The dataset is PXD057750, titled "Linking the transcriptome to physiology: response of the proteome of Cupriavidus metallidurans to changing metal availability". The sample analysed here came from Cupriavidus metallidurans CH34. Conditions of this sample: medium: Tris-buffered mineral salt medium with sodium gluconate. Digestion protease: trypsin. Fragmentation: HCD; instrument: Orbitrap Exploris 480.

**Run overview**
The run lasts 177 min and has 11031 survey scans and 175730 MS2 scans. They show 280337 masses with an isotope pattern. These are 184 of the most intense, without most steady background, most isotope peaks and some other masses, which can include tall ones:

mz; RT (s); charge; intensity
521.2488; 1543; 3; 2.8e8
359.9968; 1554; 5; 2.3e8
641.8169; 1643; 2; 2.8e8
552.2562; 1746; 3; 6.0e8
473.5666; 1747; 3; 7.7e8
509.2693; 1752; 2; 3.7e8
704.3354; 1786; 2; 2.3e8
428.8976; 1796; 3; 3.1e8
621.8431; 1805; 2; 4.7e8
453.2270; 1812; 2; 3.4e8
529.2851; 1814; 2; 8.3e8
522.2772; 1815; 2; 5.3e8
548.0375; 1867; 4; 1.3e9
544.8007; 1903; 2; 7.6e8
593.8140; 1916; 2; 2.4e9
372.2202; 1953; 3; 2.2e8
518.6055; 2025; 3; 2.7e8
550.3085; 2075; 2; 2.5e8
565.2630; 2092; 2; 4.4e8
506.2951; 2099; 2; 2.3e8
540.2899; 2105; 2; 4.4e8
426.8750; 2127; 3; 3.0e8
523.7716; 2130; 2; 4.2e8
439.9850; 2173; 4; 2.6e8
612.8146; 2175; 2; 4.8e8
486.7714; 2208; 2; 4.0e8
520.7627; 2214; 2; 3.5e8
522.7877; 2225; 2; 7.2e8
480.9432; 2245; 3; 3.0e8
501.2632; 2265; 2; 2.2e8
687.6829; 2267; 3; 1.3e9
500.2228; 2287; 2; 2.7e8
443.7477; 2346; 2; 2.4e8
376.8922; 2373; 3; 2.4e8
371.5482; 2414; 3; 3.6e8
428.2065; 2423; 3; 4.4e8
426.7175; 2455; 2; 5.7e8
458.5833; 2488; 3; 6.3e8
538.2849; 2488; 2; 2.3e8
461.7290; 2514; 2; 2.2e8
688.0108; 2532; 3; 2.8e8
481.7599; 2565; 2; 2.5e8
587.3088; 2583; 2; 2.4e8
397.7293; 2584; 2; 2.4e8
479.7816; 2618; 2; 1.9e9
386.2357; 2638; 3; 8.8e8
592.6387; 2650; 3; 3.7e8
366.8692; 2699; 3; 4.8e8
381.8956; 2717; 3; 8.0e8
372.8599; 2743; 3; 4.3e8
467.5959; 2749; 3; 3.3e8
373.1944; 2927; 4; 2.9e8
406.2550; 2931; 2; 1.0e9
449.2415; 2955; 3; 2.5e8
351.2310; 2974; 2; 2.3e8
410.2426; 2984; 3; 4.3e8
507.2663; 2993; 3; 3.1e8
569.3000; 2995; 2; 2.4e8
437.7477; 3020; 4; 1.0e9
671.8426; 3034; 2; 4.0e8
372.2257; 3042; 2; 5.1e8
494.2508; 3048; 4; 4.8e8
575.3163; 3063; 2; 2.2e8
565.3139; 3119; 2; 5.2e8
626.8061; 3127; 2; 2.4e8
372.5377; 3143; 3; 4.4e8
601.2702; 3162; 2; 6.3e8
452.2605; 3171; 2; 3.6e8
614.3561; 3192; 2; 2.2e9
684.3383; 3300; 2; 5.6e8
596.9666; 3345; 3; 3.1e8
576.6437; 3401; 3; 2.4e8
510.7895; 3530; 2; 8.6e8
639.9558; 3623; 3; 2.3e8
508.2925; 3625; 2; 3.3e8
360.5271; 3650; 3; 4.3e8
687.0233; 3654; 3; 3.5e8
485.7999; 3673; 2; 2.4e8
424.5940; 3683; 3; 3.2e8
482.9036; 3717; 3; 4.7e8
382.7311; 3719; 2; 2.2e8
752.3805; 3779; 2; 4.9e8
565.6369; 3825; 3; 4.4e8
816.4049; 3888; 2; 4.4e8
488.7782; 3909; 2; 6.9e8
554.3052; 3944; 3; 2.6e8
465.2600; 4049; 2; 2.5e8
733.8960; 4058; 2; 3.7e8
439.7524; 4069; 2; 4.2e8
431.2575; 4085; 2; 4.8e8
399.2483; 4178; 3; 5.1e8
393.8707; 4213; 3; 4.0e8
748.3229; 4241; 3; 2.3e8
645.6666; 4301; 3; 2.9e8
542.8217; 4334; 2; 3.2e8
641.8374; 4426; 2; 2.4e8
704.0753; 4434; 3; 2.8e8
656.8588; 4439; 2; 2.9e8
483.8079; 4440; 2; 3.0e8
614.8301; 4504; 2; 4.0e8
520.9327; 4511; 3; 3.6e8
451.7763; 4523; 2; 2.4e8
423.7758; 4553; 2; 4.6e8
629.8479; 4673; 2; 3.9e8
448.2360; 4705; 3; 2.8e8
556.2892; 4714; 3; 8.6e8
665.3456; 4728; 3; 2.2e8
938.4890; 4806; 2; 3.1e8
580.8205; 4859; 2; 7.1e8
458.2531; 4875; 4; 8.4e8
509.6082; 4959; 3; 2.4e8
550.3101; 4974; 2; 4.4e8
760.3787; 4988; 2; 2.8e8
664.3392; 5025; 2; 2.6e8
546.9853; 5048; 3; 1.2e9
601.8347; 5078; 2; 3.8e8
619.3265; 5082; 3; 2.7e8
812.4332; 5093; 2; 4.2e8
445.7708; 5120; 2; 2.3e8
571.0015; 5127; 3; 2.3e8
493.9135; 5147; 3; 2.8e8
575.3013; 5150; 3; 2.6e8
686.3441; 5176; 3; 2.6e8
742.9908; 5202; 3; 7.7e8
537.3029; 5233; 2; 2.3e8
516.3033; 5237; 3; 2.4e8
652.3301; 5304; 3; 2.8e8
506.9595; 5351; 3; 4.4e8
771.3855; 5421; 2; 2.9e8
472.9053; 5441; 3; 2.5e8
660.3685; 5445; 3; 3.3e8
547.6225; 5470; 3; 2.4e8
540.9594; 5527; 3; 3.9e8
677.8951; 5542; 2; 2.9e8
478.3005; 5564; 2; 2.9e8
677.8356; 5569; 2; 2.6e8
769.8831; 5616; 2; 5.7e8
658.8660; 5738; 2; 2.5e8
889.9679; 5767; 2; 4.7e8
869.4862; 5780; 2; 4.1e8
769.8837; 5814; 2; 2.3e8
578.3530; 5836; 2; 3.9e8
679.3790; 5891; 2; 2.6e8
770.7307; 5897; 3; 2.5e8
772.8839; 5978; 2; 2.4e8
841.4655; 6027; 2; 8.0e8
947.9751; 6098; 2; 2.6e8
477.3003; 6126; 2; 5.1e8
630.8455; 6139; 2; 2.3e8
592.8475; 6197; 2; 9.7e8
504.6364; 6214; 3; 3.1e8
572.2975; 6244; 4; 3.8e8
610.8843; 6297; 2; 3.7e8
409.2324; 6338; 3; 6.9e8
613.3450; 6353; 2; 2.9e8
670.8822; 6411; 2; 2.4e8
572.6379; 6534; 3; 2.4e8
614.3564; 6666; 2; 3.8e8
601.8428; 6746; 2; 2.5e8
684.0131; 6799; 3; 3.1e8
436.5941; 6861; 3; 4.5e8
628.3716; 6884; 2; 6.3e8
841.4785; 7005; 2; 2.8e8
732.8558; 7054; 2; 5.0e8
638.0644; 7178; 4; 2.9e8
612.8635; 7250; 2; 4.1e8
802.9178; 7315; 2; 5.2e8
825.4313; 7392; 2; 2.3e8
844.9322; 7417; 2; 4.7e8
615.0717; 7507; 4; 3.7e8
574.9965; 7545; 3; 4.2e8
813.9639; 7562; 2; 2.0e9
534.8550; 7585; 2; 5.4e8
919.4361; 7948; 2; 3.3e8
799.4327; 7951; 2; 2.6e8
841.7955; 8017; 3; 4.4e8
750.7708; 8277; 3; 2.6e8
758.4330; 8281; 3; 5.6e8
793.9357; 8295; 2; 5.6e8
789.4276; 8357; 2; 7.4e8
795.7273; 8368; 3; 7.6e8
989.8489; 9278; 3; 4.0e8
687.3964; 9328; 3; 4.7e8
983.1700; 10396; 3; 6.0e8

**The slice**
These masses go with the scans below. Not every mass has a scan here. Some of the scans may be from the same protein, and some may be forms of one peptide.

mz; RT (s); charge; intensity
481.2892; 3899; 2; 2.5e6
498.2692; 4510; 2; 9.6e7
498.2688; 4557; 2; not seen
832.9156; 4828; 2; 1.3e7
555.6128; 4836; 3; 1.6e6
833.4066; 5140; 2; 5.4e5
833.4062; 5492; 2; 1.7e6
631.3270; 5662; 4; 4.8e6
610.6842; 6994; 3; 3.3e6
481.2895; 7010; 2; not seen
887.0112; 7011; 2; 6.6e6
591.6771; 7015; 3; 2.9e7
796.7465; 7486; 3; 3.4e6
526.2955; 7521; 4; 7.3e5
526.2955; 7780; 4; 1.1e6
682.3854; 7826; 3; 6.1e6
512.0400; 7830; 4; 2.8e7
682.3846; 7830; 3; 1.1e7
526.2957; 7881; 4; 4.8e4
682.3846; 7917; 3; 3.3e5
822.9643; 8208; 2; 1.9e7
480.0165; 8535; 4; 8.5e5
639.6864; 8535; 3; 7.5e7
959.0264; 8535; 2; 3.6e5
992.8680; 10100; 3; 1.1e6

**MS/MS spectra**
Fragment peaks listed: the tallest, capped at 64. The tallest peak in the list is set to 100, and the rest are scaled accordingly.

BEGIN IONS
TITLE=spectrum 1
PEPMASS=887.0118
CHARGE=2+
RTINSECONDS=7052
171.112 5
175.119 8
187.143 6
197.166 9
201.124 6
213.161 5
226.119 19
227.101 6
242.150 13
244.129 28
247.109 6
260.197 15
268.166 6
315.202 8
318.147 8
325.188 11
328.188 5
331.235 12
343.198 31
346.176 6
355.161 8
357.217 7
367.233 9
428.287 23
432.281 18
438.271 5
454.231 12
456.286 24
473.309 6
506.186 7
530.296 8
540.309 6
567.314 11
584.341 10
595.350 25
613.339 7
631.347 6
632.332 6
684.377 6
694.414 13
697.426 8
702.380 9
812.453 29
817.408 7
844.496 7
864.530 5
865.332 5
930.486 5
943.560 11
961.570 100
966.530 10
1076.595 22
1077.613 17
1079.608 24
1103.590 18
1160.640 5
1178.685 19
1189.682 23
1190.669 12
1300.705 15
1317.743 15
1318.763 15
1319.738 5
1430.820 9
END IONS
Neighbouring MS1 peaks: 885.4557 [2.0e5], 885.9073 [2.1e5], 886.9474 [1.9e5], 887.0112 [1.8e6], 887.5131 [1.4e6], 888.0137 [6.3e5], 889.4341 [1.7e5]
Top hit: KDVIQLDPGLVYTALK
Certainty: 99%
Alternative assignments: none close
Protein: Substrate-binding region of ABC-type glycine betaine transport system: QATfamily (Rmet_0800, Q1LQ90)
Annotation: internal GL 171.112 | internal VI 213.161 | b2-H2O+ 226.119 | b2-NH3+ 227.101 | internal IQ 242.150 | b2+ 244.129 | y2+ 260.197 | internal PGL 268.166 | a3+ 315.202 | b3-H2O+ 325.188 | internal DVI 328.188 | y3+ 331.235 | b3+ 343.198 | internal PGLV 367.233 | a4+ 428.287 | y4+ 432.281 | b4-H2O+ 438.271 | internal QLDP 454.231 | b4+ 456.286 | y10-NH3++ 530.296 | b10++ 540.309 | b5-NH3+ 567.314 | b5+ 584.341 | y5+ 595.350 | internal PGLVYT 631.347 | y6+ 694.414 | b6+ 697.426 | b7+ 812.453 | y8+ 864.530 | y9-H2O+ 943.560 | y9+ 961.570 | b9+ 966.530 | y10+ 1076.595 | b10+ 1079.608 | b11+ 1178.685 | y11+ 1189.682 | y12-NH3+ 1300.705 | y12+ 1317.743 | y13+ 1430.820

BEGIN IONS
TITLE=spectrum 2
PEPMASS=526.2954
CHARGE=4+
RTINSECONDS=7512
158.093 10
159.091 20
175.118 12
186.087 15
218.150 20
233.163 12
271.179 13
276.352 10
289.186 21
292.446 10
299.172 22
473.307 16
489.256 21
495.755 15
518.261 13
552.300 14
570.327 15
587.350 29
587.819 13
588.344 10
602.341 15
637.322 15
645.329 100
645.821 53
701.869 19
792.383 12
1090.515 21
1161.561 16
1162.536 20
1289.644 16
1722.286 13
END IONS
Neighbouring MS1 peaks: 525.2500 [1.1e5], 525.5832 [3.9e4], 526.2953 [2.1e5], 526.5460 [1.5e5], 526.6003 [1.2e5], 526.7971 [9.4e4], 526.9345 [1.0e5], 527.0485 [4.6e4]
Top hit: KAALDAH[Carbamidomethyl]PELADLLNALAAK
Certainty: 40%
Alternative assignments: K[Carbamidomethyl]AALDAHPELADLLNALAAK, 15%; [Carbamidomethyl]-KAALDAHPELADLLNALAAK, 5%; KAALDAHPE[Carbamidomethyl]LADLLNALAAK, 5%
The site of the modification is ambiguous.
Protein: Substrate-binding region of ABC-type glycine betaine transport system: QATfamily (Rmet_0800, Q1LQ90), if the peptide is right
Annotation under the best match: internal NA-CO 158.093 | internal NA 186.087 | y2+ 218.150 | b3+ 271.179 | y3+ 289.186 | internal LNA 299.172 | y5+ 473.307 | b9++ 495.755 | b10++ 552.300 | b6+ 570.327 | y6+ 587.350 | b11++ 587.819 | b12++ 645.329 | b13++ 701.869 | b12+ 1289.644

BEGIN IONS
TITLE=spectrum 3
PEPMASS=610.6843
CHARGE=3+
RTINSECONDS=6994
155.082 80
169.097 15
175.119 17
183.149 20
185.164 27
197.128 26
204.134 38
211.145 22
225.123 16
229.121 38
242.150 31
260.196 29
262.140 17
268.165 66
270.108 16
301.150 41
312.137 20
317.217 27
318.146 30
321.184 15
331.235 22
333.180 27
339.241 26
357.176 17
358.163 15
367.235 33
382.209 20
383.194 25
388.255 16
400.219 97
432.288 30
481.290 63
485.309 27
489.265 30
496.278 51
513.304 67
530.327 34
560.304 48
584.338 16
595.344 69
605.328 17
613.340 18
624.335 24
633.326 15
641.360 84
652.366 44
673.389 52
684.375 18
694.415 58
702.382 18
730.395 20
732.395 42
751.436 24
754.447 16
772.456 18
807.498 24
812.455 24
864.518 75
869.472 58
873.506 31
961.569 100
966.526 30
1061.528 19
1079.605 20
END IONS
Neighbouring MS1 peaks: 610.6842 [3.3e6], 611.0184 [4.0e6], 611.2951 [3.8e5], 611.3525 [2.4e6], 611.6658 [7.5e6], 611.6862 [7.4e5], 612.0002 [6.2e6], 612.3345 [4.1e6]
Against scan 1, this peptide measures about 57.02 Da heavier. Recurring here: that scan's y2+, y3+, y5+, y6+, y8+ and y9+. Moved by the same mass: that scan's b2+ to 301.150, b3+ to 400.219, b4+ to 513.304, b5+ to 641.360, b6+ to 754.447.
Top hit: [Carbamidomethyl]-KDVIQLDPGLVYTALK
Certainty: 50%
Alternative assignments: K[Carbamidomethyl]DVIQLDPGLVYTALK, 20%
The site of the modification is ambiguous.
Protein: Substrate-binding region of ABC-type glycine betaine transport system: QATfamily (Rmet_0800, Q1LQ90), if the peptide is right
Annotation under the best match: internal PG 155.082 | internal IQ 242.150 | y2+ 260.196 | internal PGL 268.165 | internal DPG 270.108 | b2+ 301.150 | b5++ 321.184 | y3+ 331.235 | internal QLD 357.176 | internal PGLV 367.235 | b3-H2O+ 382.209 | b3-NH3+ 383.194 | b3+ 400.219 | y9++ 481.290 | a4+ 485.309 | b4-NH3+ 496.278 | b4+ 513.304 | b10-NH3++ 560.304 | y5+ 595.344 | b5-NH3+ 624.335 | b5+ 641.360 | y6+ 694.415 | b6+ 754.447 | y7+ 807.498 | y8+ 864.518 | b7+ 869.472 | y9+ 961.569 | b8+ 966.526

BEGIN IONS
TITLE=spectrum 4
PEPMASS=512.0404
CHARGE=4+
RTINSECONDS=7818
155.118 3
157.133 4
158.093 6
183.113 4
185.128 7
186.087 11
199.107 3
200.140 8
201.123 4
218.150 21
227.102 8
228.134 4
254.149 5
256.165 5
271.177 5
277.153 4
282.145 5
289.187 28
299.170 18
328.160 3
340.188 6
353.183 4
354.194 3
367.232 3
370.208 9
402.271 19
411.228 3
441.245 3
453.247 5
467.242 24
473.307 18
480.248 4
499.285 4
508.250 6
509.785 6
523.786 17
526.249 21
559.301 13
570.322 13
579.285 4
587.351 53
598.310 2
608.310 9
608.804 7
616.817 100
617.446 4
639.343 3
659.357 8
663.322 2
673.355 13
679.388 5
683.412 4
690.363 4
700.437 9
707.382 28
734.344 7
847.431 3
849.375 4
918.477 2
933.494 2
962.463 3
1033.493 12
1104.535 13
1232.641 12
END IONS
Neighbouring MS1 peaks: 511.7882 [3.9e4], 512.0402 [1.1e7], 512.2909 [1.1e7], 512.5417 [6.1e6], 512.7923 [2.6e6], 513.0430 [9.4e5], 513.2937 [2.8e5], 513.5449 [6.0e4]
Top hit: KAALDAHPELADLLNALAAK
Certainty: 99%
Alternative assignments: none close
Protein: Substrate-binding region of ABC-type glycine betaine transport system: QATfamily (Rmet_0800, Q1LQ90)
Annotation: internal AL-CO 157.133 | internal NA-CO 158.093 | b2-NH3+ 183.113 | internal AL 185.128 | internal NA 186.087 | internal PE-CO 199.107 | b2+ 200.140 | y2-NH3+ 201.123 | y2+ 218.150 | internal PE 227.102 | internal LN 228.134 | b3-NH3+ 254.149 | internal AAL 256.165 | b3+ 271.177 | b6-NH3++ 277.153 | y3+ 289.187 | internal LNA 299.170 | internal PEL 340.188 | b7++ 354.194 | b4-NH3+ 367.232 | internal NALA 370.208 | y4+ 402.271 | b9++ 467.242 | y5+ 473.307 | b5+ 499.285 | b10++ 523.786 | internal PELAD 526.249 | b11++ 559.301 | b6+ 570.322 | y6+ 587.351 | b12-NH3++ 608.310 | b12++ 616.817 | b13++ 673.355 | a7+ 679.388 | y7-NH3+ 683.412 | b7-NH3+ 690.363 | y7+ 700.437 | b7+ 707.382 | b12+ 1232.641

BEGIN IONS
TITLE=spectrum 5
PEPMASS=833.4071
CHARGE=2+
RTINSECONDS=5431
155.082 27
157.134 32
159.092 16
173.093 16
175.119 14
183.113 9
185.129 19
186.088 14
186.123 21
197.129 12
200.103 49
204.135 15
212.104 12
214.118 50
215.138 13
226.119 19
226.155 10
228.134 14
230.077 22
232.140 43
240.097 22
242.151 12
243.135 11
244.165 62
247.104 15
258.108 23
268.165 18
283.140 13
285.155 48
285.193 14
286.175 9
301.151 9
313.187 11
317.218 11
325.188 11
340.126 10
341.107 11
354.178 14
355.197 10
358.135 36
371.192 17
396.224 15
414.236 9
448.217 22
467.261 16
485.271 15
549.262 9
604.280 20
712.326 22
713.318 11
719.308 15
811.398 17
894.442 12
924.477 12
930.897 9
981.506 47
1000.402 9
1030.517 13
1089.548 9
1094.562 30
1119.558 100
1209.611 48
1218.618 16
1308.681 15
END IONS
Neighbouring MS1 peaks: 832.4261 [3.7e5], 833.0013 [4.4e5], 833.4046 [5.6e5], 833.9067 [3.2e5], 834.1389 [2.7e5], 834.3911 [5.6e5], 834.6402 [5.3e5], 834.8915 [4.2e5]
Top hit: NN[Deamidated]QVDLGLVYTTDGR
Certainty: 55%
Alternative assignments: N[Deamidated]NQVDLGLVYTTDGR, 40%
The site of the modification is ambiguous.
Protein: Substrate-binding region of ABC-type glycine betaine transport system: QATfamily (Rmet_0800, Q1LQ90)
Annotation under the best match: y1+ 175.119 | b2+ 230.077 | y2+ 232.140 | b3-H2O+ 340.126 | b3-NH3+ 341.107 | b3+ 358.135 | y4+ 448.217 | y5+ 549.262 | y6+ 712.326 | y7+ 811.398 | y8+ 924.477 | y9+ 981.506 | y11+ 1209.611 | y12+ 1308.681

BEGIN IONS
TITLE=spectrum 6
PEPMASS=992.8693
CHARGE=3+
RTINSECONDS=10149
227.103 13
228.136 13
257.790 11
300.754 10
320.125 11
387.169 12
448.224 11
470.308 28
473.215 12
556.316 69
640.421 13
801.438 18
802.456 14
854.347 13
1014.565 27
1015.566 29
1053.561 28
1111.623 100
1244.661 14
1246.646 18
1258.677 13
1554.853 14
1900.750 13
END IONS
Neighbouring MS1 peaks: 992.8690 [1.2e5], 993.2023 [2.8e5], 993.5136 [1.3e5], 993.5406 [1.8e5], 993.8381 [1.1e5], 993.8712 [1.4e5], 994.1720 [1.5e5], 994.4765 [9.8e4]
Top hit: VKGFDLVLLEDDLNFFPPYNAVPVVR
Certainty: 60%
Alternative assignments: none close
Protein: Substrate-binding region of ABC-type glycine betaine transport system: QATfamily (Rmet_0800, Q1LQ90), if the peptide is right
Annotation: internal GFD 320.125 | y4+ 470.308 | y10++ 556.316 | y6+ 640.421 | y9+ 1014.565 | y9+ iso1 1015.566 | y10+ 1111.623 | y11+ 1258.677

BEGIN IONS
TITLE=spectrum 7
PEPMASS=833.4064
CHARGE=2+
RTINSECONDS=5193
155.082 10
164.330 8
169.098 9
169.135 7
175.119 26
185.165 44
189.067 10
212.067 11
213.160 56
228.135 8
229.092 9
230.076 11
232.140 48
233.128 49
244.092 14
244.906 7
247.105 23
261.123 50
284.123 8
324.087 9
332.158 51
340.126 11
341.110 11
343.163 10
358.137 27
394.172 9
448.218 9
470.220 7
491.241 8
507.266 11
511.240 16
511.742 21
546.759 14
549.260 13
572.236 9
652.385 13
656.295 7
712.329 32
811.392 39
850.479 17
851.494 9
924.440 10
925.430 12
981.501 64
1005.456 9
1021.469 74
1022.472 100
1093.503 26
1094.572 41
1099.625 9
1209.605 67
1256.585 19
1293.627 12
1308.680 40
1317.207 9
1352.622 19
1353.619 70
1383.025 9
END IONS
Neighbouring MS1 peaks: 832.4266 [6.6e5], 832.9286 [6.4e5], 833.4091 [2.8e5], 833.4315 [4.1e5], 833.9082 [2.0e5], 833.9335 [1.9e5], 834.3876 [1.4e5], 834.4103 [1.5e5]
Top hit: NN[Deamidated]QVDLGLVYTTDGR
Certainty: 50%
Alternative assignments: N[Deamidated]NQVDLGLVYTTDGR, 30%; NNQ[Deamidated]VDLGLVYTTDGR, 15%
The site of the modification is ambiguous.
Protein: Substrate-binding region of ABC-type glycine betaine transport system: QATfamily (Rmet_0800, Q1LQ90)
Annotation under the best match: y1+ 175.119 | b2-H2O+ 212.067 | b2+ 230.076 | y2+ 232.140 | b3-H2O+ 340.126 | b3-NH3+ 341.110 | internal N[Deamidated]QV 343.163 | b3+ 358.137 | y4+ 448.218 | y5+ 549.260 | b5+ 572.236 | y6+ 712.329 | y7+ 811.392 | y9+ 981.501 | y10+ 1094.572 | y11+ 1209.605 | y12+ 1308.680

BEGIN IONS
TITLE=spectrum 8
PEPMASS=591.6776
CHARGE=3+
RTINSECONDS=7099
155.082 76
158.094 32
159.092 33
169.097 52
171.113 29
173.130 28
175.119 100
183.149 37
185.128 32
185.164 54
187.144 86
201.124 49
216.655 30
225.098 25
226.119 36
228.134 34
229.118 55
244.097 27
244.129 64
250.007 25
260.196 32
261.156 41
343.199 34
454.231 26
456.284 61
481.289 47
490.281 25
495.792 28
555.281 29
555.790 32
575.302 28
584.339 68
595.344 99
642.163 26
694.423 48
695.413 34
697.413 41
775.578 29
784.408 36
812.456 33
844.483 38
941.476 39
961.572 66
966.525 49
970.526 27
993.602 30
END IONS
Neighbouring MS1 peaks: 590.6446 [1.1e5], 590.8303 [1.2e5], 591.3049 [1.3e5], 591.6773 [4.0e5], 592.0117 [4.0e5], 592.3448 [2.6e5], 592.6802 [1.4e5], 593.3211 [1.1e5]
Same neutral mass as scan 1, at another charge. Shared peaks include scan 1's b3+, b4+, b5+, b7+, b9+, y2+, y5+ and y9+.
Top hit: KDVIQLDPGLVYTALK
Certainty: 99%
Alternative assignments: none close
Protein: Substrate-binding region of ABC-type glycine betaine transport system: QATfamily (Rmet_0800, Q1LQ90)
Annotation: b2-H2O+ 226.119 | b2+ 244.129 | y2+ 260.196 | b3+ 343.199 | internal QLDP 454.231 | b4+ 456.284 | y9++ 481.289 | b5+ 584.339 | y5+ 595.344 | b7+ 812.456 | y9+ 961.572 | b9+ 966.525

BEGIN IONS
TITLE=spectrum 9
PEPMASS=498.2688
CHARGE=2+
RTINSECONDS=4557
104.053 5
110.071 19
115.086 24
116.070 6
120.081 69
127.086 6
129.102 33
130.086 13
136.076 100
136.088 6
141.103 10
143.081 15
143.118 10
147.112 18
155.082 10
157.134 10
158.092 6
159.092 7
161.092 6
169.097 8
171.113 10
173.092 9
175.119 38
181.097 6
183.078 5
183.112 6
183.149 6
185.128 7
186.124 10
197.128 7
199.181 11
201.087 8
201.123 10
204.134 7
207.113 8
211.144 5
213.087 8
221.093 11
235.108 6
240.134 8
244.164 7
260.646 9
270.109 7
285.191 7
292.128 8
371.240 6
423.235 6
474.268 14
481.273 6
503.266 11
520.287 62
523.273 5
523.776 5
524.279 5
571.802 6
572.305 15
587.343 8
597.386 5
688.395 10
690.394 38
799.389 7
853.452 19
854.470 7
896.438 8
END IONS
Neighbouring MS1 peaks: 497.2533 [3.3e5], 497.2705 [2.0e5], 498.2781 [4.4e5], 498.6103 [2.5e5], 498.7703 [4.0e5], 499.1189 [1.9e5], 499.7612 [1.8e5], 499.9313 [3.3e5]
Top hit: AAYGLPFTR
Certainty: 98%
Alternative assignments: none close
Protein: Substrate-binding region of ABC-type glycine betaine transport system: QATfamily (Rmet_0800, Q1LQ90)
Annotation: a2+ 115.086 | immonium F 120.081 | immonium Y 136.076 | b2+ 143.081 | internal GL-CO 143.118 | y1-NH3+ 158.092 | internal GL 171.113 | y1+ 175.119 | internal LP-CO 183.149 | internal AY-CO 207.113 | internal LP 211.144 | internal YG 221.093 | internal AY 235.108 | y4++ 260.646 | internal AYG 292.128 | y3+ 423.235 | y4-NH3+ 503.266 | y4+ 520.287 | y6+ 690.394 | y7+ 853.452

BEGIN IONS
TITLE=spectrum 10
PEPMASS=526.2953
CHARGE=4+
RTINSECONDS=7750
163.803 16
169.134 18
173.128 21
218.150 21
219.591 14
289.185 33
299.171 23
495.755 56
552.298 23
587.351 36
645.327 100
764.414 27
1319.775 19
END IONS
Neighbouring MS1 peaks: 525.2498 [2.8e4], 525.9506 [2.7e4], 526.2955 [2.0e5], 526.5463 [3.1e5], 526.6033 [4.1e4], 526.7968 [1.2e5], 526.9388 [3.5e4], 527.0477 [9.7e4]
Top hit: K[Carbamidomethyl]AALDAHPELADLLNALAAK
Certainty: 25%
Alternative assignments: KAALDAH[Carbamidomethyl]PELADLLNALAAK, 5%; [Carbamidomethyl]-KAALDAHPELADLLNALAAK, 5%
The site of the modification is ambiguous.
Protein: Substrate-binding region of ABC-type glycine betaine transport system: QATfamily (Rmet_0800, Q1LQ90), if the peptide is right
Annotation under the best match: y2+ 218.150 | y3+ 289.185 | internal LNA 299.171 | b9++ 495.755 | b10++ 552.298 | y6+ 587.351 | b12++ 645.327 | b7+ 764.414

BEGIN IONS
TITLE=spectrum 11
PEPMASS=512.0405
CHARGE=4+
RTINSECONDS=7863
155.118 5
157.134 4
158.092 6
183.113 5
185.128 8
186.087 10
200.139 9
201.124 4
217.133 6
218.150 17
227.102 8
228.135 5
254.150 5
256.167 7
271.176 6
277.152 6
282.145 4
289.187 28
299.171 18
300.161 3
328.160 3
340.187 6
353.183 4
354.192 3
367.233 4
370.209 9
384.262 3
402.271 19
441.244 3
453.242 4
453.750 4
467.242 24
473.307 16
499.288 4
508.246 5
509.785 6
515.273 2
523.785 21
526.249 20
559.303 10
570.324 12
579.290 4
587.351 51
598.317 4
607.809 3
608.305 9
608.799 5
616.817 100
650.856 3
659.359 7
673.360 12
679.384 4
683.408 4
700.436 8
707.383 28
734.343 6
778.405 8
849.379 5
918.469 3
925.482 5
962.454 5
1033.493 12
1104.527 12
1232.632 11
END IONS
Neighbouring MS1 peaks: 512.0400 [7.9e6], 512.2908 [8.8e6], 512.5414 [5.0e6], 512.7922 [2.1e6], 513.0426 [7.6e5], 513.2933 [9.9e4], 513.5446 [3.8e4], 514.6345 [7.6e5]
Same precursor as scan 4. Shared peaks include scan 4's b12++, b13++, y2+, y3+, y4+, y5+, y6+ and y7+.
Top hit: KAALDAHPELADLLNALAAK
Certainty: 99%
Alternative assignments: none close
Protein: Substrate-binding region of ABC-type glycine betaine transport system: QATfamily (Rmet_0800, Q1LQ90)
Annotation: internal AL-CO 157.134 | internal NA-CO 158.092 | b2-NH3+ 183.113 | internal AL 185.128 | internal NA 186.087 | b2+ 200.139 | y2-NH3+ 201.124 | y2+ 218.150 | internal PE 227.102 | internal LN 228.135 | b3-NH3+ 254.150 | internal AAL 256.167 | b3+ 271.176 | b6-NH3++ 277.152 | y3+ 289.187 | internal LNA 299.171 | internal PEL 340.187 | b7++ 354.192 | b4-NH3+ 367.233 | internal NALA 370.209 | b4+ 384.262 | y4+ 402.271 | b9++ 467.242 | y5+ 473.307 | b5+ 499.288 | b10-NH3++ 515.273 | b10++ 523.785 | internal PELAD 526.249 | b11++ 559.303 | b6+ 570.324 | y6+ 587.351 | b12-H2O++ 607.809 | b12-NH3++ 608.305 | b12++ 616.817 | b13++ 673.360 | a7+ 679.384 | y7-NH3+ 683.408 | y7+ 700.436 | b7+ 707.383 | b15-NH3++ 778.405 | b12+ 1232.632

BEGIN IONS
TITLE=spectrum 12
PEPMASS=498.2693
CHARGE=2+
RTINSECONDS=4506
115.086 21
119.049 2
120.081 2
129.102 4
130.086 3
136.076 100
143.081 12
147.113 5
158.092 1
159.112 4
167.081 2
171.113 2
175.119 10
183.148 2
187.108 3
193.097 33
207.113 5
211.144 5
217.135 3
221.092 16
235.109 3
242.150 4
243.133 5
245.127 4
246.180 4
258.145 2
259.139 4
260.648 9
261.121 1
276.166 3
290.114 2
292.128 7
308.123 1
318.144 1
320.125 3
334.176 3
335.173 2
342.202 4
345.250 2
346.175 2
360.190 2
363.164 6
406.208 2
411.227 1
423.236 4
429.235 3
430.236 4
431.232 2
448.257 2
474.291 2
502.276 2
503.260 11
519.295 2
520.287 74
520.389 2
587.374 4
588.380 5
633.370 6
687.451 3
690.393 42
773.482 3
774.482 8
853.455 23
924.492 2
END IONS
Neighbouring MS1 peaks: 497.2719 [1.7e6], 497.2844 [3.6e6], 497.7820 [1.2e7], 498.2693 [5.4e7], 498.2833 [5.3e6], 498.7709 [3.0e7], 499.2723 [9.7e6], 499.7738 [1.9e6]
Same precursor as scan 9. The peaks in common include scan 9's b2+, y1+, y3+, y4+, y4++, y6+ and y7+.
Top hit: AAYGLPFTR
Certainty: 99%
Alternative assignments: none close
Protein: Substrate-binding region of ABC-type glycine betaine transport system: QATfamily (Rmet_0800, Q1LQ90)
Annotation: a2+ 115.086 | immonium F 120.081 | immonium Y 136.076 | b2+ 143.081 | y1-NH3+ 158.092 | internal GL 171.113 | y1+ 175.119 | internal LP-CO 183.148 | internal YG-CO 193.097 | internal AY-CO 207.113 | internal LP 211.144 | internal PF-CO 217.135 | internal YG 221.092 | internal AY 235.109 | internal PF 245.127 | y2-NH3+ 259.139 | y4++ 260.648 | y2+ 276.166 | internal AYG 292.128 | internal YGL 334.176 | a4+ 335.173 | internal PFT 346.175 | b4+ 363.164 | y3-NH3+ 406.208 | y3+ 423.236 | y4-H2O+ 502.276 | y4-NH3+ 503.260 | y4+ 520.287 | y5+ 633.370 | y6+ 690.393 | y7+ 853.455 | y8+ 924.492

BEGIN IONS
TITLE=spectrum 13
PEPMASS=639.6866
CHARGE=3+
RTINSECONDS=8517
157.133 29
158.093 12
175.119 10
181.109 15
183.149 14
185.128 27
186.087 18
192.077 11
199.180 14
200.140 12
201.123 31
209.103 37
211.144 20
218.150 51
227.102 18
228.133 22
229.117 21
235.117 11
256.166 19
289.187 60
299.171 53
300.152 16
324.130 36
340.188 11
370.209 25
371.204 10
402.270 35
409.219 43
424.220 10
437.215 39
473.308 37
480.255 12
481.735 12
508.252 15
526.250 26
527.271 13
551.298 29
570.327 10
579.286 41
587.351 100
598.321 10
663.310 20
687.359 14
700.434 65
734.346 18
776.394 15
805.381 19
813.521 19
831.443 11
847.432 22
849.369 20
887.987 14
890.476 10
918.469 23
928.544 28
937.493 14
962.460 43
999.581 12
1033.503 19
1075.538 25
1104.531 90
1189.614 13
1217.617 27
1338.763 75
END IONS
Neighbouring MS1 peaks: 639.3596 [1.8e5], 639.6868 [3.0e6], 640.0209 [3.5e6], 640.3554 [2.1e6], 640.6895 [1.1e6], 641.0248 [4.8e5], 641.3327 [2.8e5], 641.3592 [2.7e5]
Against scan 4, the neutral mass is about 128.09 Da lighter. Recurring here: scan 4's y2+, y3+, y4+, y5+, y6+ and y7+. Moved by the same mass: that scan's b7+ to 579.286 (b6+ here), b12+ to 1104.531 (b11+ here).
Top hit: AALDAHPELADLLNALAAK
Certainty: 99%
Alternative assignments: none close
Protein: Substrate-binding region of ABC-type glycine betaine transport system: QATfamily (Rmet_0800, Q1LQ90)
Annotation: internal AL-CO 157.133 | internal NA-CO 158.093 | internal AH-CO 181.109 | internal AL 185.128 | internal NA 186.087 | y2-H2O+ 200.140 | y2-NH3+ 201.123 | internal AH 209.103 | y2+ 218.150 | internal PE 227.102 | internal LN 228.133 | internal LD 229.117 | internal HP 235.117 | b3+ 256.166 | y3+ 289.187 | internal LNA 299.171 | internal ALD 300.152 | internal DAH 324.130 | internal PEL 340.188 | internal NALA 370.209 | y4+ 402.270 | b5-H2O+ 424.220 | internal LDAH 437.215 | y5+ 473.308 | internal PELAD 526.250 | y6-NH3+ 570.327 | b6+ 579.286 | y6+ 587.351 | y7+ 700.434 | b8+ 805.381 | y8+ 813.521 | y16++ 831.443 | y17++ 887.987 | a9+ 890.476 | b9+ 918.469 | y9+ 928.544 | y10+ 999.581 | b11+ 1104.531 | a12+ 1189.614 | b12+ 1217.617 | y13+ 1338.763

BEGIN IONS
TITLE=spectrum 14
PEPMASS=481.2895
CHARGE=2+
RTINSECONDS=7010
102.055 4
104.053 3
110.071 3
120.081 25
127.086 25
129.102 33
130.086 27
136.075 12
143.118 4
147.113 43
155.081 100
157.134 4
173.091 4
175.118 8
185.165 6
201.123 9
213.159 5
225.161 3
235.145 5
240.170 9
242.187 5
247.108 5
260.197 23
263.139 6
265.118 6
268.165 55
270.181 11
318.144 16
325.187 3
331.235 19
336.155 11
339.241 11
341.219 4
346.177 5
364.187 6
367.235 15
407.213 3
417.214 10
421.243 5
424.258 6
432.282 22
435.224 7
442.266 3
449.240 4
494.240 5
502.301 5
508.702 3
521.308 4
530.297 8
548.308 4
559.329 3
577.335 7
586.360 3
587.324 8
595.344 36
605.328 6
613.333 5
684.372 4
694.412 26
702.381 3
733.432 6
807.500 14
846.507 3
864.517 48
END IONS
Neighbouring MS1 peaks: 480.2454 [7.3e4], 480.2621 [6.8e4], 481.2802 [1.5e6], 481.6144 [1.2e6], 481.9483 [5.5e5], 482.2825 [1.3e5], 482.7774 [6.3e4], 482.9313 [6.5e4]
Compared with scan 1, this peptide measures about 811.44 Da lighter. The peaks in common include scan 1's y2+, y3+, y4+, y5+, y6+ and y8+. Moved by the same mass: scan 1's b9+ to 155.081 (b2+ here), b10+ to 268.165 (b3+ here), b11+ to 367.235 (b4+ here).
Top hit: PGLVYTALK
Certainty: 99%
Alternative assignments: none close
Protein: Substrate-binding region of ABC-type glycine betaine transport system: QATfamily (Rmet_0800, Q1LQ90)
Annotation: a2+ 127.086 | y1-H2O+ 129.102 | y1-NH3+ 130.086 | immonium Y 136.075 | y1+ 147.113 | b2+ 155.081 | internal TA 173.091 | internal LV-CO 185.165 | internal LV 213.159 | internal VY-CO 235.145 | a3+ 240.170 | y2-H2O+ 242.187 | internal YT-H2O 247.108 | y2+ 260.197 | internal VY 263.139 | internal YT 265.118 | b3+ 268.165 | internal GLV 270.181 | internal YTA-H2O 318.144 | y3+ 331.235 | internal YTA 336.155 | a4+ 339.241 | internal VYT-H2O 346.177 | internal VYT 364.187 | b4+ 367.235 | y4+ 432.282 | internal VYTA 435.224 | internal YTAL 449.240 | a5+ 502.301 | b5+ 530.297 | y5-H2O+ 577.335 | y5+ 595.344 | b6-H2O+ 613.333 | b7-H2O+ 684.372 | y6+ 694.412 | b7+ 702.381 | y7+ 807.500 | y8-H2O+ 846.507 | y8+ 864.517

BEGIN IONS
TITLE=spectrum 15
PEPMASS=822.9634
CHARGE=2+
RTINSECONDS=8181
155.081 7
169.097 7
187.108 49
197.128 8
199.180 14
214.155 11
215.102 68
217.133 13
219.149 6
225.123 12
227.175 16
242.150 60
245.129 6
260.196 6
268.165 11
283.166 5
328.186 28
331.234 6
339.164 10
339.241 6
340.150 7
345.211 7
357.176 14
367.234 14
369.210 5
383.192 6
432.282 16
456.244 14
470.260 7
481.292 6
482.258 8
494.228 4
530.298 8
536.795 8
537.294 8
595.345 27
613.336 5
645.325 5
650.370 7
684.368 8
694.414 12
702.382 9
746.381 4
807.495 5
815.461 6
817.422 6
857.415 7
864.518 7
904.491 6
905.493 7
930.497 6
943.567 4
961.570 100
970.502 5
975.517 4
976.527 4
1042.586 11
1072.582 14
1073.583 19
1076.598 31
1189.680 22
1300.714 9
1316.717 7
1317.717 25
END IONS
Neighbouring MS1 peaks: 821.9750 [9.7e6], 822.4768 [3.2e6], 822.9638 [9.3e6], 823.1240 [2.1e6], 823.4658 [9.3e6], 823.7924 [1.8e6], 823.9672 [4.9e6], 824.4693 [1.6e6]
Compared with scan 1, this peptide measures about 128.10 Da lighter. Shared peaks include scan 1's y3+, y4+, y5+, y6+, y8+, y9+, y10+ and y11+. Moved by the same mass: scan 1's b3+ to 215.102 (b2+ here), b4+ to 328.186 (b3+ here), b5+ to 456.244 (b4+ here).
Top hit: DVIQLDPGLVYTALK
Certainty: 99%
Alternative assignments: none close
Protein: Substrate-binding region of ABC-type glycine betaine transport system: QATfamily (Rmet_0800, Q1LQ90)
Annotation: internal PG 155.081 | a2+ 187.108 | internal IQ-CO 214.155 | b2+ 215.102 | internal IQ 242.150 | y2+ 260.196 | internal PGL 268.165 | b3+ 328.186 | y3+ 331.234 | internal QLD 357.176 | internal PGLV 367.234 | internal LDPG 383.192 | y4+ 432.282 | b4+ 456.244 | internal IQLD 470.260 | y9++ 481.292 | internal PGLVY 530.298 | y5+ 595.345 | y12-H2O++ 650.370 | y6+ 694.414 | y7+ 807.495 | y8+ 864.518 | y9-H2O+ 943.567 | y9+ 961.570 | y10+ 1076.598 | y11+ 1189.680 | y12-NH3+ 1300.714

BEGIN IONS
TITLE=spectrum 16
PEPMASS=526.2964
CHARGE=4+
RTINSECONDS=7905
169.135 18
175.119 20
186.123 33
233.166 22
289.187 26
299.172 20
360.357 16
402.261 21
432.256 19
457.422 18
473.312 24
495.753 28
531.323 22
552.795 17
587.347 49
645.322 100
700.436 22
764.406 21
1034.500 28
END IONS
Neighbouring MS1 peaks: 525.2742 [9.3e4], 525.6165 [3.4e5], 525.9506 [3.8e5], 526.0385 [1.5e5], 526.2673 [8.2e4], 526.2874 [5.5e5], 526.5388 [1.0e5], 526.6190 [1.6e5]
Top hit: K[Carbamidomethyl]AALDAHPELADLLNALAAK
Certainty: 30%
Alternative assignments: [Carbamidomethyl]-KAALDAHPELADLLNALAAK, 5%
The site of the modification is ambiguous.
Protein: Substrate-binding region of ABC-type glycine betaine transport system: QATfamily (Rmet_0800, Q1LQ90), if the peptide is right
Annotation under the best match: y3+ 289.187 | internal LNA 299.172 | y5+ 473.312 | b9++ 495.753 | y6+ 587.347 | b12++ 645.322 | y7+ 700.436 | b7+ 764.406

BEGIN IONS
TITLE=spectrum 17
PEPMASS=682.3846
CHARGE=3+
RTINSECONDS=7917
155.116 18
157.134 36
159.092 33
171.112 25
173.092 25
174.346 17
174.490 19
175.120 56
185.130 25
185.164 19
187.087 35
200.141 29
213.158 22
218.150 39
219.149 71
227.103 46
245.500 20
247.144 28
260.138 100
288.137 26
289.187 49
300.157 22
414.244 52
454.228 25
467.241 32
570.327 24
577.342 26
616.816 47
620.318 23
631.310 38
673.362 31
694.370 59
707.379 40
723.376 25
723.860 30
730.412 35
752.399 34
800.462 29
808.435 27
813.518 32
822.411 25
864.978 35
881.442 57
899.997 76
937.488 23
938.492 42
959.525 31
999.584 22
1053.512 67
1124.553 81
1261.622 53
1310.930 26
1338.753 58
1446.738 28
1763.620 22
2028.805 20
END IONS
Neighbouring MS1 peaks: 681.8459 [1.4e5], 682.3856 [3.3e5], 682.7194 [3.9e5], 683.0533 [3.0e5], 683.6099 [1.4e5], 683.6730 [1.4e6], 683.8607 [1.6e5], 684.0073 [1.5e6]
The same neutral mass as scan 4, at another charge, but 2 min later. The peaks in common include scan 4's b2+, b6+, b7+, b9++, b12++, b13++, y2+ and y3+.
Top hit: KAALDAHPELADLLNALAAK
Certainty: 90%
Alternative assignments: none close
Protein: Substrate-binding region of ABC-type glycine betaine transport system: QATfamily (Rmet_0800, Q1LQ90)
Annotation: b2+ 200.141 | y2+ 218.150 | y3+ 289.187 | b9++ 467.241 | b6+ 570.327 | b12++ 616.816 | b13++ 673.362 | b7+ 707.379 | y8+ 813.518 | y10+ 999.584 | y13+ 1338.753

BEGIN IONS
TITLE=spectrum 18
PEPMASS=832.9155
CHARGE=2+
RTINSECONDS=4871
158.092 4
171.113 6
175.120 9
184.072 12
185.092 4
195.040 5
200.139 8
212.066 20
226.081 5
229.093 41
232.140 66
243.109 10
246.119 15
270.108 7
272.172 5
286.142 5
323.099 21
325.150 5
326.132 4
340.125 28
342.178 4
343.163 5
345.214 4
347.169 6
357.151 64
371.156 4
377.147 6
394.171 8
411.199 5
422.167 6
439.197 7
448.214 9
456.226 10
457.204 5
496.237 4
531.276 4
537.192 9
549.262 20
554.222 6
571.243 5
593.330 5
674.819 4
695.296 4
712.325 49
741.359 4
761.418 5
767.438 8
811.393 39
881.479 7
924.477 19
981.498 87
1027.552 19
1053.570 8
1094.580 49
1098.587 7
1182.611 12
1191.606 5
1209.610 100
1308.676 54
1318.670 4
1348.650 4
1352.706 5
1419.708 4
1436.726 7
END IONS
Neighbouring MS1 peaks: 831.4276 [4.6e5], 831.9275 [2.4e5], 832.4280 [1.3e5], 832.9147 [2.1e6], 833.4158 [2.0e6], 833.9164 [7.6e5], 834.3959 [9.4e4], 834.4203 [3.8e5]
Top hit: NNQVDLGLVYTTDGR
Certainty: 99%
Alternative assignments: none close
Protein: Substrate-binding region of ABC-type glycine betaine transport system: QATfamily (Rmet_0800, Q1LQ90)
Annotation: y1-NH3+ 158.092 | internal LG 171.113 | y1+ 175.120 | b2-NH3+ 212.066 | b2+ 229.093 | y2+ 232.140 | internal NQ 243.109 | b3-NH3+ 340.125 | internal NQV 342.178 | internal QVD 343.163 | y3+ 347.169 | b3+ 357.151 | b4-NH3+ 439.197 | y4+ 448.214 | internal NQVD 457.204 | y5+ 549.262 | b5-NH3+ 554.222 | b5+ 571.243 | y6-NH3+ 695.296 | y6+ 712.325 | y7+ 811.393 | y8+ 924.477 | y9+ 981.498 | y10+ 1094.580 | y11-H2O+ 1191.606 | y11+ 1209.610 | y12+ 1308.676 | b12+ 1318.670 | y13-NH3+ 1419.708 | y13+ 1436.726

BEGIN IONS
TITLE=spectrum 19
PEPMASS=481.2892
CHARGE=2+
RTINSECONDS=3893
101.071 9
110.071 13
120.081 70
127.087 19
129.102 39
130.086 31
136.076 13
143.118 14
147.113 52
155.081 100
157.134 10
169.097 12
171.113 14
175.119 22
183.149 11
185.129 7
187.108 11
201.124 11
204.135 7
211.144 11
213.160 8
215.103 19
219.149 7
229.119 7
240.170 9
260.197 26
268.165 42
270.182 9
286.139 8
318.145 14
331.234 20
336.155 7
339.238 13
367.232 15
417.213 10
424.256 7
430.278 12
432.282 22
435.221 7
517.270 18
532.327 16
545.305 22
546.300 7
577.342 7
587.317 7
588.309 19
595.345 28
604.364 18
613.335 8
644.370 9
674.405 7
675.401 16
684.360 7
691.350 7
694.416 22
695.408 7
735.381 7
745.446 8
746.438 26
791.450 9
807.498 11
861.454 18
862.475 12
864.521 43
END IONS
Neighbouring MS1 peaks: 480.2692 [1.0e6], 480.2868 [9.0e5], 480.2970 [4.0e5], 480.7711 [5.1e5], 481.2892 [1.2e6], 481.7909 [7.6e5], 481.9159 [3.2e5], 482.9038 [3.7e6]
Same precursor as scan 14, but 52 min earlier. Recurring here: scan 14's y1+, y2+, y3+, y4+, y5+, y6+, y7+ and y8+.
Top hit: PGLVYTALK
Certainty: 99%
Alternative assignments: none close
Protein: Substrate-binding region of ABC-type glycine betaine transport system: QATfamily (Rmet_0800, Q1LQ90)
Annotation: a2+ 127.087 | y1-H2O+ 129.102 | y1-NH3+ 130.086 | immonium Y 136.076 | internal GL-CO 143.118 | y1+ 147.113 | b2+ 155.081 | internal AL-CO 157.134 | internal GL 171.113 | internal AL 185.129 | internal LV 213.160 | a3+ 240.170 | y2+ 260.197 | b3+ 268.165 | internal GLV 270.182 | internal YTA-H2O 318.145 | y3+ 331.234 | internal YTA 336.155 | a4+ 339.238 | b4+ 367.232 | y4+ 432.282 | internal VYTA 435.221 | y5+ 595.345 | b6-H2O+ 613.335 | y6+ 694.416 | y7+ 807.498 | y8+ 864.521

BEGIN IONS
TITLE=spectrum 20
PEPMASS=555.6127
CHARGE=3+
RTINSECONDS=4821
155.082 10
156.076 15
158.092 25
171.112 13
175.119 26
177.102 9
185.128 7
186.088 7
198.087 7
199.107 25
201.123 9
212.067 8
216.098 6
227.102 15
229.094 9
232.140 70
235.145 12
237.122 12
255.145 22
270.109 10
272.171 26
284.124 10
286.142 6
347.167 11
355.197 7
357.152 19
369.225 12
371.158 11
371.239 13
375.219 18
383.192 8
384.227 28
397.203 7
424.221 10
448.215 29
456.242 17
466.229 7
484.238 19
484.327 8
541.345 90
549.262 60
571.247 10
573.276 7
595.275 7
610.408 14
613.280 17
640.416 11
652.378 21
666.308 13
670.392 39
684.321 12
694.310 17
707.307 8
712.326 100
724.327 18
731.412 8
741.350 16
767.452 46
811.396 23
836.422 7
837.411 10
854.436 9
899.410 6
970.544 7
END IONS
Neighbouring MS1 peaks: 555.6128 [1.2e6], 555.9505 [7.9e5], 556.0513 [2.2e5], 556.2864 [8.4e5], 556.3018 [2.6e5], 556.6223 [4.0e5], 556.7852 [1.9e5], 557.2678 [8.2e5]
The same neutral mass as scan 18, at another charge. Recurring here: that scan's b5+, y1+, y2+, y3+, y4+, y5+, y6+ and y7+.
Top hit: NNQVDLGLVYTTDGR
Certainty: 99%
Alternative assignments: none close
Protein: Substrate-binding region of ABC-type glycine betaine transport system: QATfamily (Rmet_0800, Q1LQ90)
Annotation: y1-NH3+ 158.092 | internal LG 171.112 | y1+ 175.119 | b2-NH3+ 212.067 | y4-NH3++ 216.098 | b2+ 229.094 | y2+ 232.140 | internal DLG 286.142 | y3+ 347.167 | b3+ 357.152 | y4+ 448.215 | internal QVDL 456.242 | y5+ 549.262 | b5+ 571.247 | y6-H2O+ 694.310 | y6+ 712.326 | b7-NH3+ 724.327 | b7+ 741.350 | y7+ 811.396 | b8-H2O+ 836.422 | b8-NH3+ 837.411 | b8+ 854.436

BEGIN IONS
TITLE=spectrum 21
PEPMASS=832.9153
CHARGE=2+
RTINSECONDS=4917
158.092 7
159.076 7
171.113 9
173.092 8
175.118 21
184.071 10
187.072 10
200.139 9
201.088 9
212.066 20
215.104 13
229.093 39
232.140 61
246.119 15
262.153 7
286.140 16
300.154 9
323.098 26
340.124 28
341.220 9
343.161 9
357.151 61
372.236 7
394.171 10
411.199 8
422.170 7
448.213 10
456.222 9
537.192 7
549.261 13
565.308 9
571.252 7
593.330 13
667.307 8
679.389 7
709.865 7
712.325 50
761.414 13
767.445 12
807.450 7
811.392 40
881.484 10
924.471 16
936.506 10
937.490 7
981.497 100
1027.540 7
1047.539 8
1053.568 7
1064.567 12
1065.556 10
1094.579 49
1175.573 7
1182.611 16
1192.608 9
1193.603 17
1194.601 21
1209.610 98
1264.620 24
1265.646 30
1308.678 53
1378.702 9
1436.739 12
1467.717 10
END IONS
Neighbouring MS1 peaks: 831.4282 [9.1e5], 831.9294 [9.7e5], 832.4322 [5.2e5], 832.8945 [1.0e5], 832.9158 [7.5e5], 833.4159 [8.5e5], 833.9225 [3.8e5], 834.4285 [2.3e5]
The same neutral mass as scan 20, at another charge, but 2 min later. The peaks in common include scan 20's b2+, b3+, y1+, y2+, y4+, y5+, y6+ and y7+.
Top hit: NNQVDLGLVYTTDGR
Certainty: 99%
Alternative assignments: none close
Protein: Substrate-binding region of ABC-type glycine betaine transport system: QATfamily (Rmet_0800, Q1LQ90)
Annotation: y1-NH3+ 158.092 | internal LG 171.113 | y1+ 175.118 | b2-NH3+ 212.066 | internal VD 215.104 | b2+ 229.093 | y2+ 232.140 | internal DLG 286.140 | b3-NH3+ 340.124 | internal QVD 343.161 | b3+ 357.151 | y4+ 448.213 | b4+ 456.222 | y5+ 549.261 | b6-NH3+ 667.307 | y13-H2O++ 709.865 | y6+ 712.325 | y7+ 811.392 | y8+ 924.471 | y9+ 981.497 | y10+ 1094.579 | y11+ 1209.610 | y12+ 1308.678 | y13+ 1436.739

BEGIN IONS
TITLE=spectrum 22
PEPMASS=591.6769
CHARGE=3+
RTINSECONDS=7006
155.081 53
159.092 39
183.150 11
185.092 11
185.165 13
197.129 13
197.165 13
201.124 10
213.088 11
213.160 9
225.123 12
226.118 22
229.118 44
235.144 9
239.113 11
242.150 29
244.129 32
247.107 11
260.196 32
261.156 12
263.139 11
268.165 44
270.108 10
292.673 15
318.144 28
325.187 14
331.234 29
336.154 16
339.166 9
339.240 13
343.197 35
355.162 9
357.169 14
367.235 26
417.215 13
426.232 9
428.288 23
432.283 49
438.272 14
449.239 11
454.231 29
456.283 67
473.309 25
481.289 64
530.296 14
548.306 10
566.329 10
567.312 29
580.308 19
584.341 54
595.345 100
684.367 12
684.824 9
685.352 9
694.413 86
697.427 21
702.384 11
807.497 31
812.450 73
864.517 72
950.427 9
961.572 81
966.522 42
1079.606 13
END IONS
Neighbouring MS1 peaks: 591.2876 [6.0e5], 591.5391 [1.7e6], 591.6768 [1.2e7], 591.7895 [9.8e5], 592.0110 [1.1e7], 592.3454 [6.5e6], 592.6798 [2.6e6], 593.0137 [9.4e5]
The same neutral mass as scan 1, at another charge. Shared peaks include that scan's b10+, y2+, y3+, y4+, y5+, y6+, y8+ and y9+.
Top hit: KDVIQLDPGLVYTALK
Certainty: 99%
Alternative assignments: none close
Protein: Substrate-binding region of ABC-type glycine betaine transport system: QATfamily (Rmet_0800, Q1LQ90)
Annotation: internal PG 155.081 | internal DP-CO 185.092 | internal VI-CO 185.165 | internal LD-CO 201.124 | internal DP 213.088 | internal VI 213.160 | b2-H2O+ 226.118 | internal LD 229.118 | internal VY-CO 235.144 | internal IQ 242.150 | b2+ 244.129 | y2+ 260.196 | internal VY 263.139 | internal PGL 268.165 | internal DPG 270.108 | b5++ 292.673 | internal YTA-H2O 318.144 | b3-H2O+ 325.187 | y3+ 331.234 | internal YTA 336.154 | b3+ 343.197 | internal PGLV 367.235 | a4+ 428.288 | y4+ 432.283 | b4-H2O+ 438.272 | internal YTAL 449.239 | internal QLDP 454.231 | b4+ 456.283 | y9++ 481.289 | internal PGLVY 530.296 | b5-H2O+ 566.329 | b5-NH3+ 567.312 | b5+ 584.341 | y5+ 595.345 | y6+ 694.413 | b6+ 697.427 | y7+ 807.497 | b7+ 812.450 | y8+ 864.517 | y9+ 961.572 | b9+ 966.522 | b10+ 1079.606

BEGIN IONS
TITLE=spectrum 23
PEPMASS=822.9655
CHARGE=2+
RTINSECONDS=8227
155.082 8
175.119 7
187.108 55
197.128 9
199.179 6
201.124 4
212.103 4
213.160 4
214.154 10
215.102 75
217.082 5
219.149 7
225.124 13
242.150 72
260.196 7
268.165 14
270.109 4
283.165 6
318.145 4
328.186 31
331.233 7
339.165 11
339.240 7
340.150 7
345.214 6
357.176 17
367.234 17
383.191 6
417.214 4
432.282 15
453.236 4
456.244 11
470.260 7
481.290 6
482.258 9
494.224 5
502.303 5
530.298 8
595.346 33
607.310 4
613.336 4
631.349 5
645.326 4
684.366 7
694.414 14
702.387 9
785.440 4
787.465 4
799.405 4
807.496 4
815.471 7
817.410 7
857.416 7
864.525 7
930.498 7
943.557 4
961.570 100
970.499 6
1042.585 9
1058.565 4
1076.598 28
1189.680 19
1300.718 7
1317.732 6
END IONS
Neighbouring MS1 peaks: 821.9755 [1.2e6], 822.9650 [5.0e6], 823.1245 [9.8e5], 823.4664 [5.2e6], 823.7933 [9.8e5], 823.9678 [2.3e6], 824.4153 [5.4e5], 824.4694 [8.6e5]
The same precursor as scan 15. Recurring here: that scan's y5+, y6+, y7+, y8+, y9+, y9++, y10+ and y11+.
Top hit: DVIQLDPGLVYTALK
Certainty: 99%
Alternative assignments: none close
Protein: Substrate-binding region of ABC-type glycine betaine transport system: QATfamily (Rmet_0800, Q1LQ90)
Annotation: internal PG 155.082 | a2+ 187.108 | internal VI 213.160 | internal IQ-CO 214.154 | b2+ 215.102 | internal IQ 242.150 | y2+ 260.196 | internal PGL 268.165 | internal DPG 270.109 | b3+ 328.186 | y3+ 331.233 | internal QLD 357.176 | internal PGLV 367.234 | internal LDPG 383.191 | y4+ 432.282 | b4+ 456.244 | internal IQLD 470.260 | y9++ 481.290 | internal PGLVY 530.298 | y5+ 595.346 | internal PGLVYT 631.349 | y6+ 694.414 | y7+ 807.496 | y8+ 864.525 | y9-H2O+ 943.557 | y9+ 961.570 | y10+ 1076.598 | y11+ 1189.680 | y12-NH3+ 1300.718 | y12+ 1317.732

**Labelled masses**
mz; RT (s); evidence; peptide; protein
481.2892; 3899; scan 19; PGLVYTALK; Substrate-binding region of ABC-type glycine betaine transport system: QATfamily (Q1LQ90)
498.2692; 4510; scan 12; AAYGLPFTR; Substrate-binding region of ABC-type glycine betaine transport system: QATfamily (Q1LQ90)
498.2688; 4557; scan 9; AAYGLPFTR; Substrate-binding region of ABC-type glycine betaine transport system: QATfamily (Q1LQ90)
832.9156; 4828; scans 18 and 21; NNQVDLGLVYTTDGR; Substrate-binding region of ABC-type glycine betaine transport system: QATfamily (Q1LQ90)
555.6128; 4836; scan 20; NNQVDLGLVYTTDGR; Substrate-binding region of ABC-type glycine betaine transport system: QATfamily (Q1LQ90)
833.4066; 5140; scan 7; NN[Deamidated]QVDLGLVYTTDGR (site uncertain); Substrate-binding region of ABC-type glycine betaine transport system: QATfamily (Q1LQ90)
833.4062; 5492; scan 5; NN[Deamidated]QVDLGLVYTTDGR (site uncertain); Substrate-binding region of ABC-type glycine betaine transport system: QATfamily (Q1LQ90)
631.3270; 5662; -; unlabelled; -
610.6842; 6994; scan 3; [Carbamidomethyl]-KDVIQLDPGLVYTALK (uncertain); Substrate-binding region of ABC-type glycine betaine transport system: QATfamily (Q1LQ90), if the peptide is right
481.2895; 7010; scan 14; PGLVYTALK; Substrate-binding region of ABC-type glycine betaine transport system: QATfamily (Q1LQ90)
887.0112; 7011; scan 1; KDVIQLDPGLVYTALK; Substrate-binding region of ABC-type glycine betaine transport system: QATfamily (Q1LQ90)
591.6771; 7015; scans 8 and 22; KDVIQLDPGLVYTALK; Substrate-binding region of ABC-type glycine betaine transport system: QATfamily (Q1LQ90)
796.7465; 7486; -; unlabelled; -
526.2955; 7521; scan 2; KAALDAH[Carbamidomethyl]PELADLLNALAAK (only a guess); Substrate-binding region of ABC-type glycine betaine transport system: QATfamily (Q1LQ90), if the peptide is right
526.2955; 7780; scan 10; K[Carbamidomethyl]AALDAHPELADLLNALAAK (only a guess); Substrate-binding region of ABC-type glycine betaine transport system: QATfamily (Q1LQ90), if the peptide is right
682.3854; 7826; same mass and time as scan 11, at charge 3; KAALDAHPELADLLNALAAK; Substrate-binding region of ABC-type glycine betaine transport system: QATfamily (Q1LQ90)
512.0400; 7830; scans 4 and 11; KAALDAHPELADLLNALAAK; Substrate-binding region of ABC-type glycine betaine transport system: QATfamily (Q1LQ90)
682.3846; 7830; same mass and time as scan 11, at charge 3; KAALDAHPELADLLNALAAK; Substrate-binding region of ABC-type glycine betaine transport system: QATfamily (Q1LQ90)
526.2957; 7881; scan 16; K[Carbamidomethyl]AALDAHPELADLLNALAAK (only a guess); Substrate-binding region of ABC-type glycine betaine transport system: QATfamily (Q1LQ90), if the peptide is right
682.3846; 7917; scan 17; KAALDAHPELADLLNALAAK; Substrate-binding region of ABC-type glycine betaine transport system: QATfamily (Q1LQ90)
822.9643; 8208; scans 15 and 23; DVIQLDPGLVYTALK; Substrate-binding region of ABC-type glycine betaine transport system: QATfamily (Q1LQ90)
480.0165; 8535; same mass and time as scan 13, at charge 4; AALDAHPELADLLNALAAK; Substrate-binding region of ABC-type glycine betaine transport system: QATfamily (Q1LQ90)
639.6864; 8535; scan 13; AALDAHPELADLLNALAAK; Substrate-binding region of ABC-type glycine betaine transport system: QATfamily (Q1LQ90)
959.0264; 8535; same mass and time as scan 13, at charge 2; AALDAHPELADLLNALAAK; Substrate-binding region of ABC-type glycine betaine transport system: QATfamily (Q1LQ90)
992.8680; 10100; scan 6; VKGFDLVLLEDDLNFFPPYNAVPVVR (uncertain); Substrate-binding region of ABC-type glycine betaine transport system: QATfamily (Q1LQ90), if the peptide is right

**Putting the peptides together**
- Scans 1, 4, 5, 7, 8, 9, 11, 12, 13, 14, 15, 17, 18, 19, 20, 21, 22 and 23: 7 peptides of Substrate-binding region of ABC-type glycine betaine transport system: QATfamily (Rmet_0800, Q1LQ90). These scans cover residues 197-236 and 263-282 of its 316 residues. Scans 2, 3, 6, 10 and 16 may belong here too.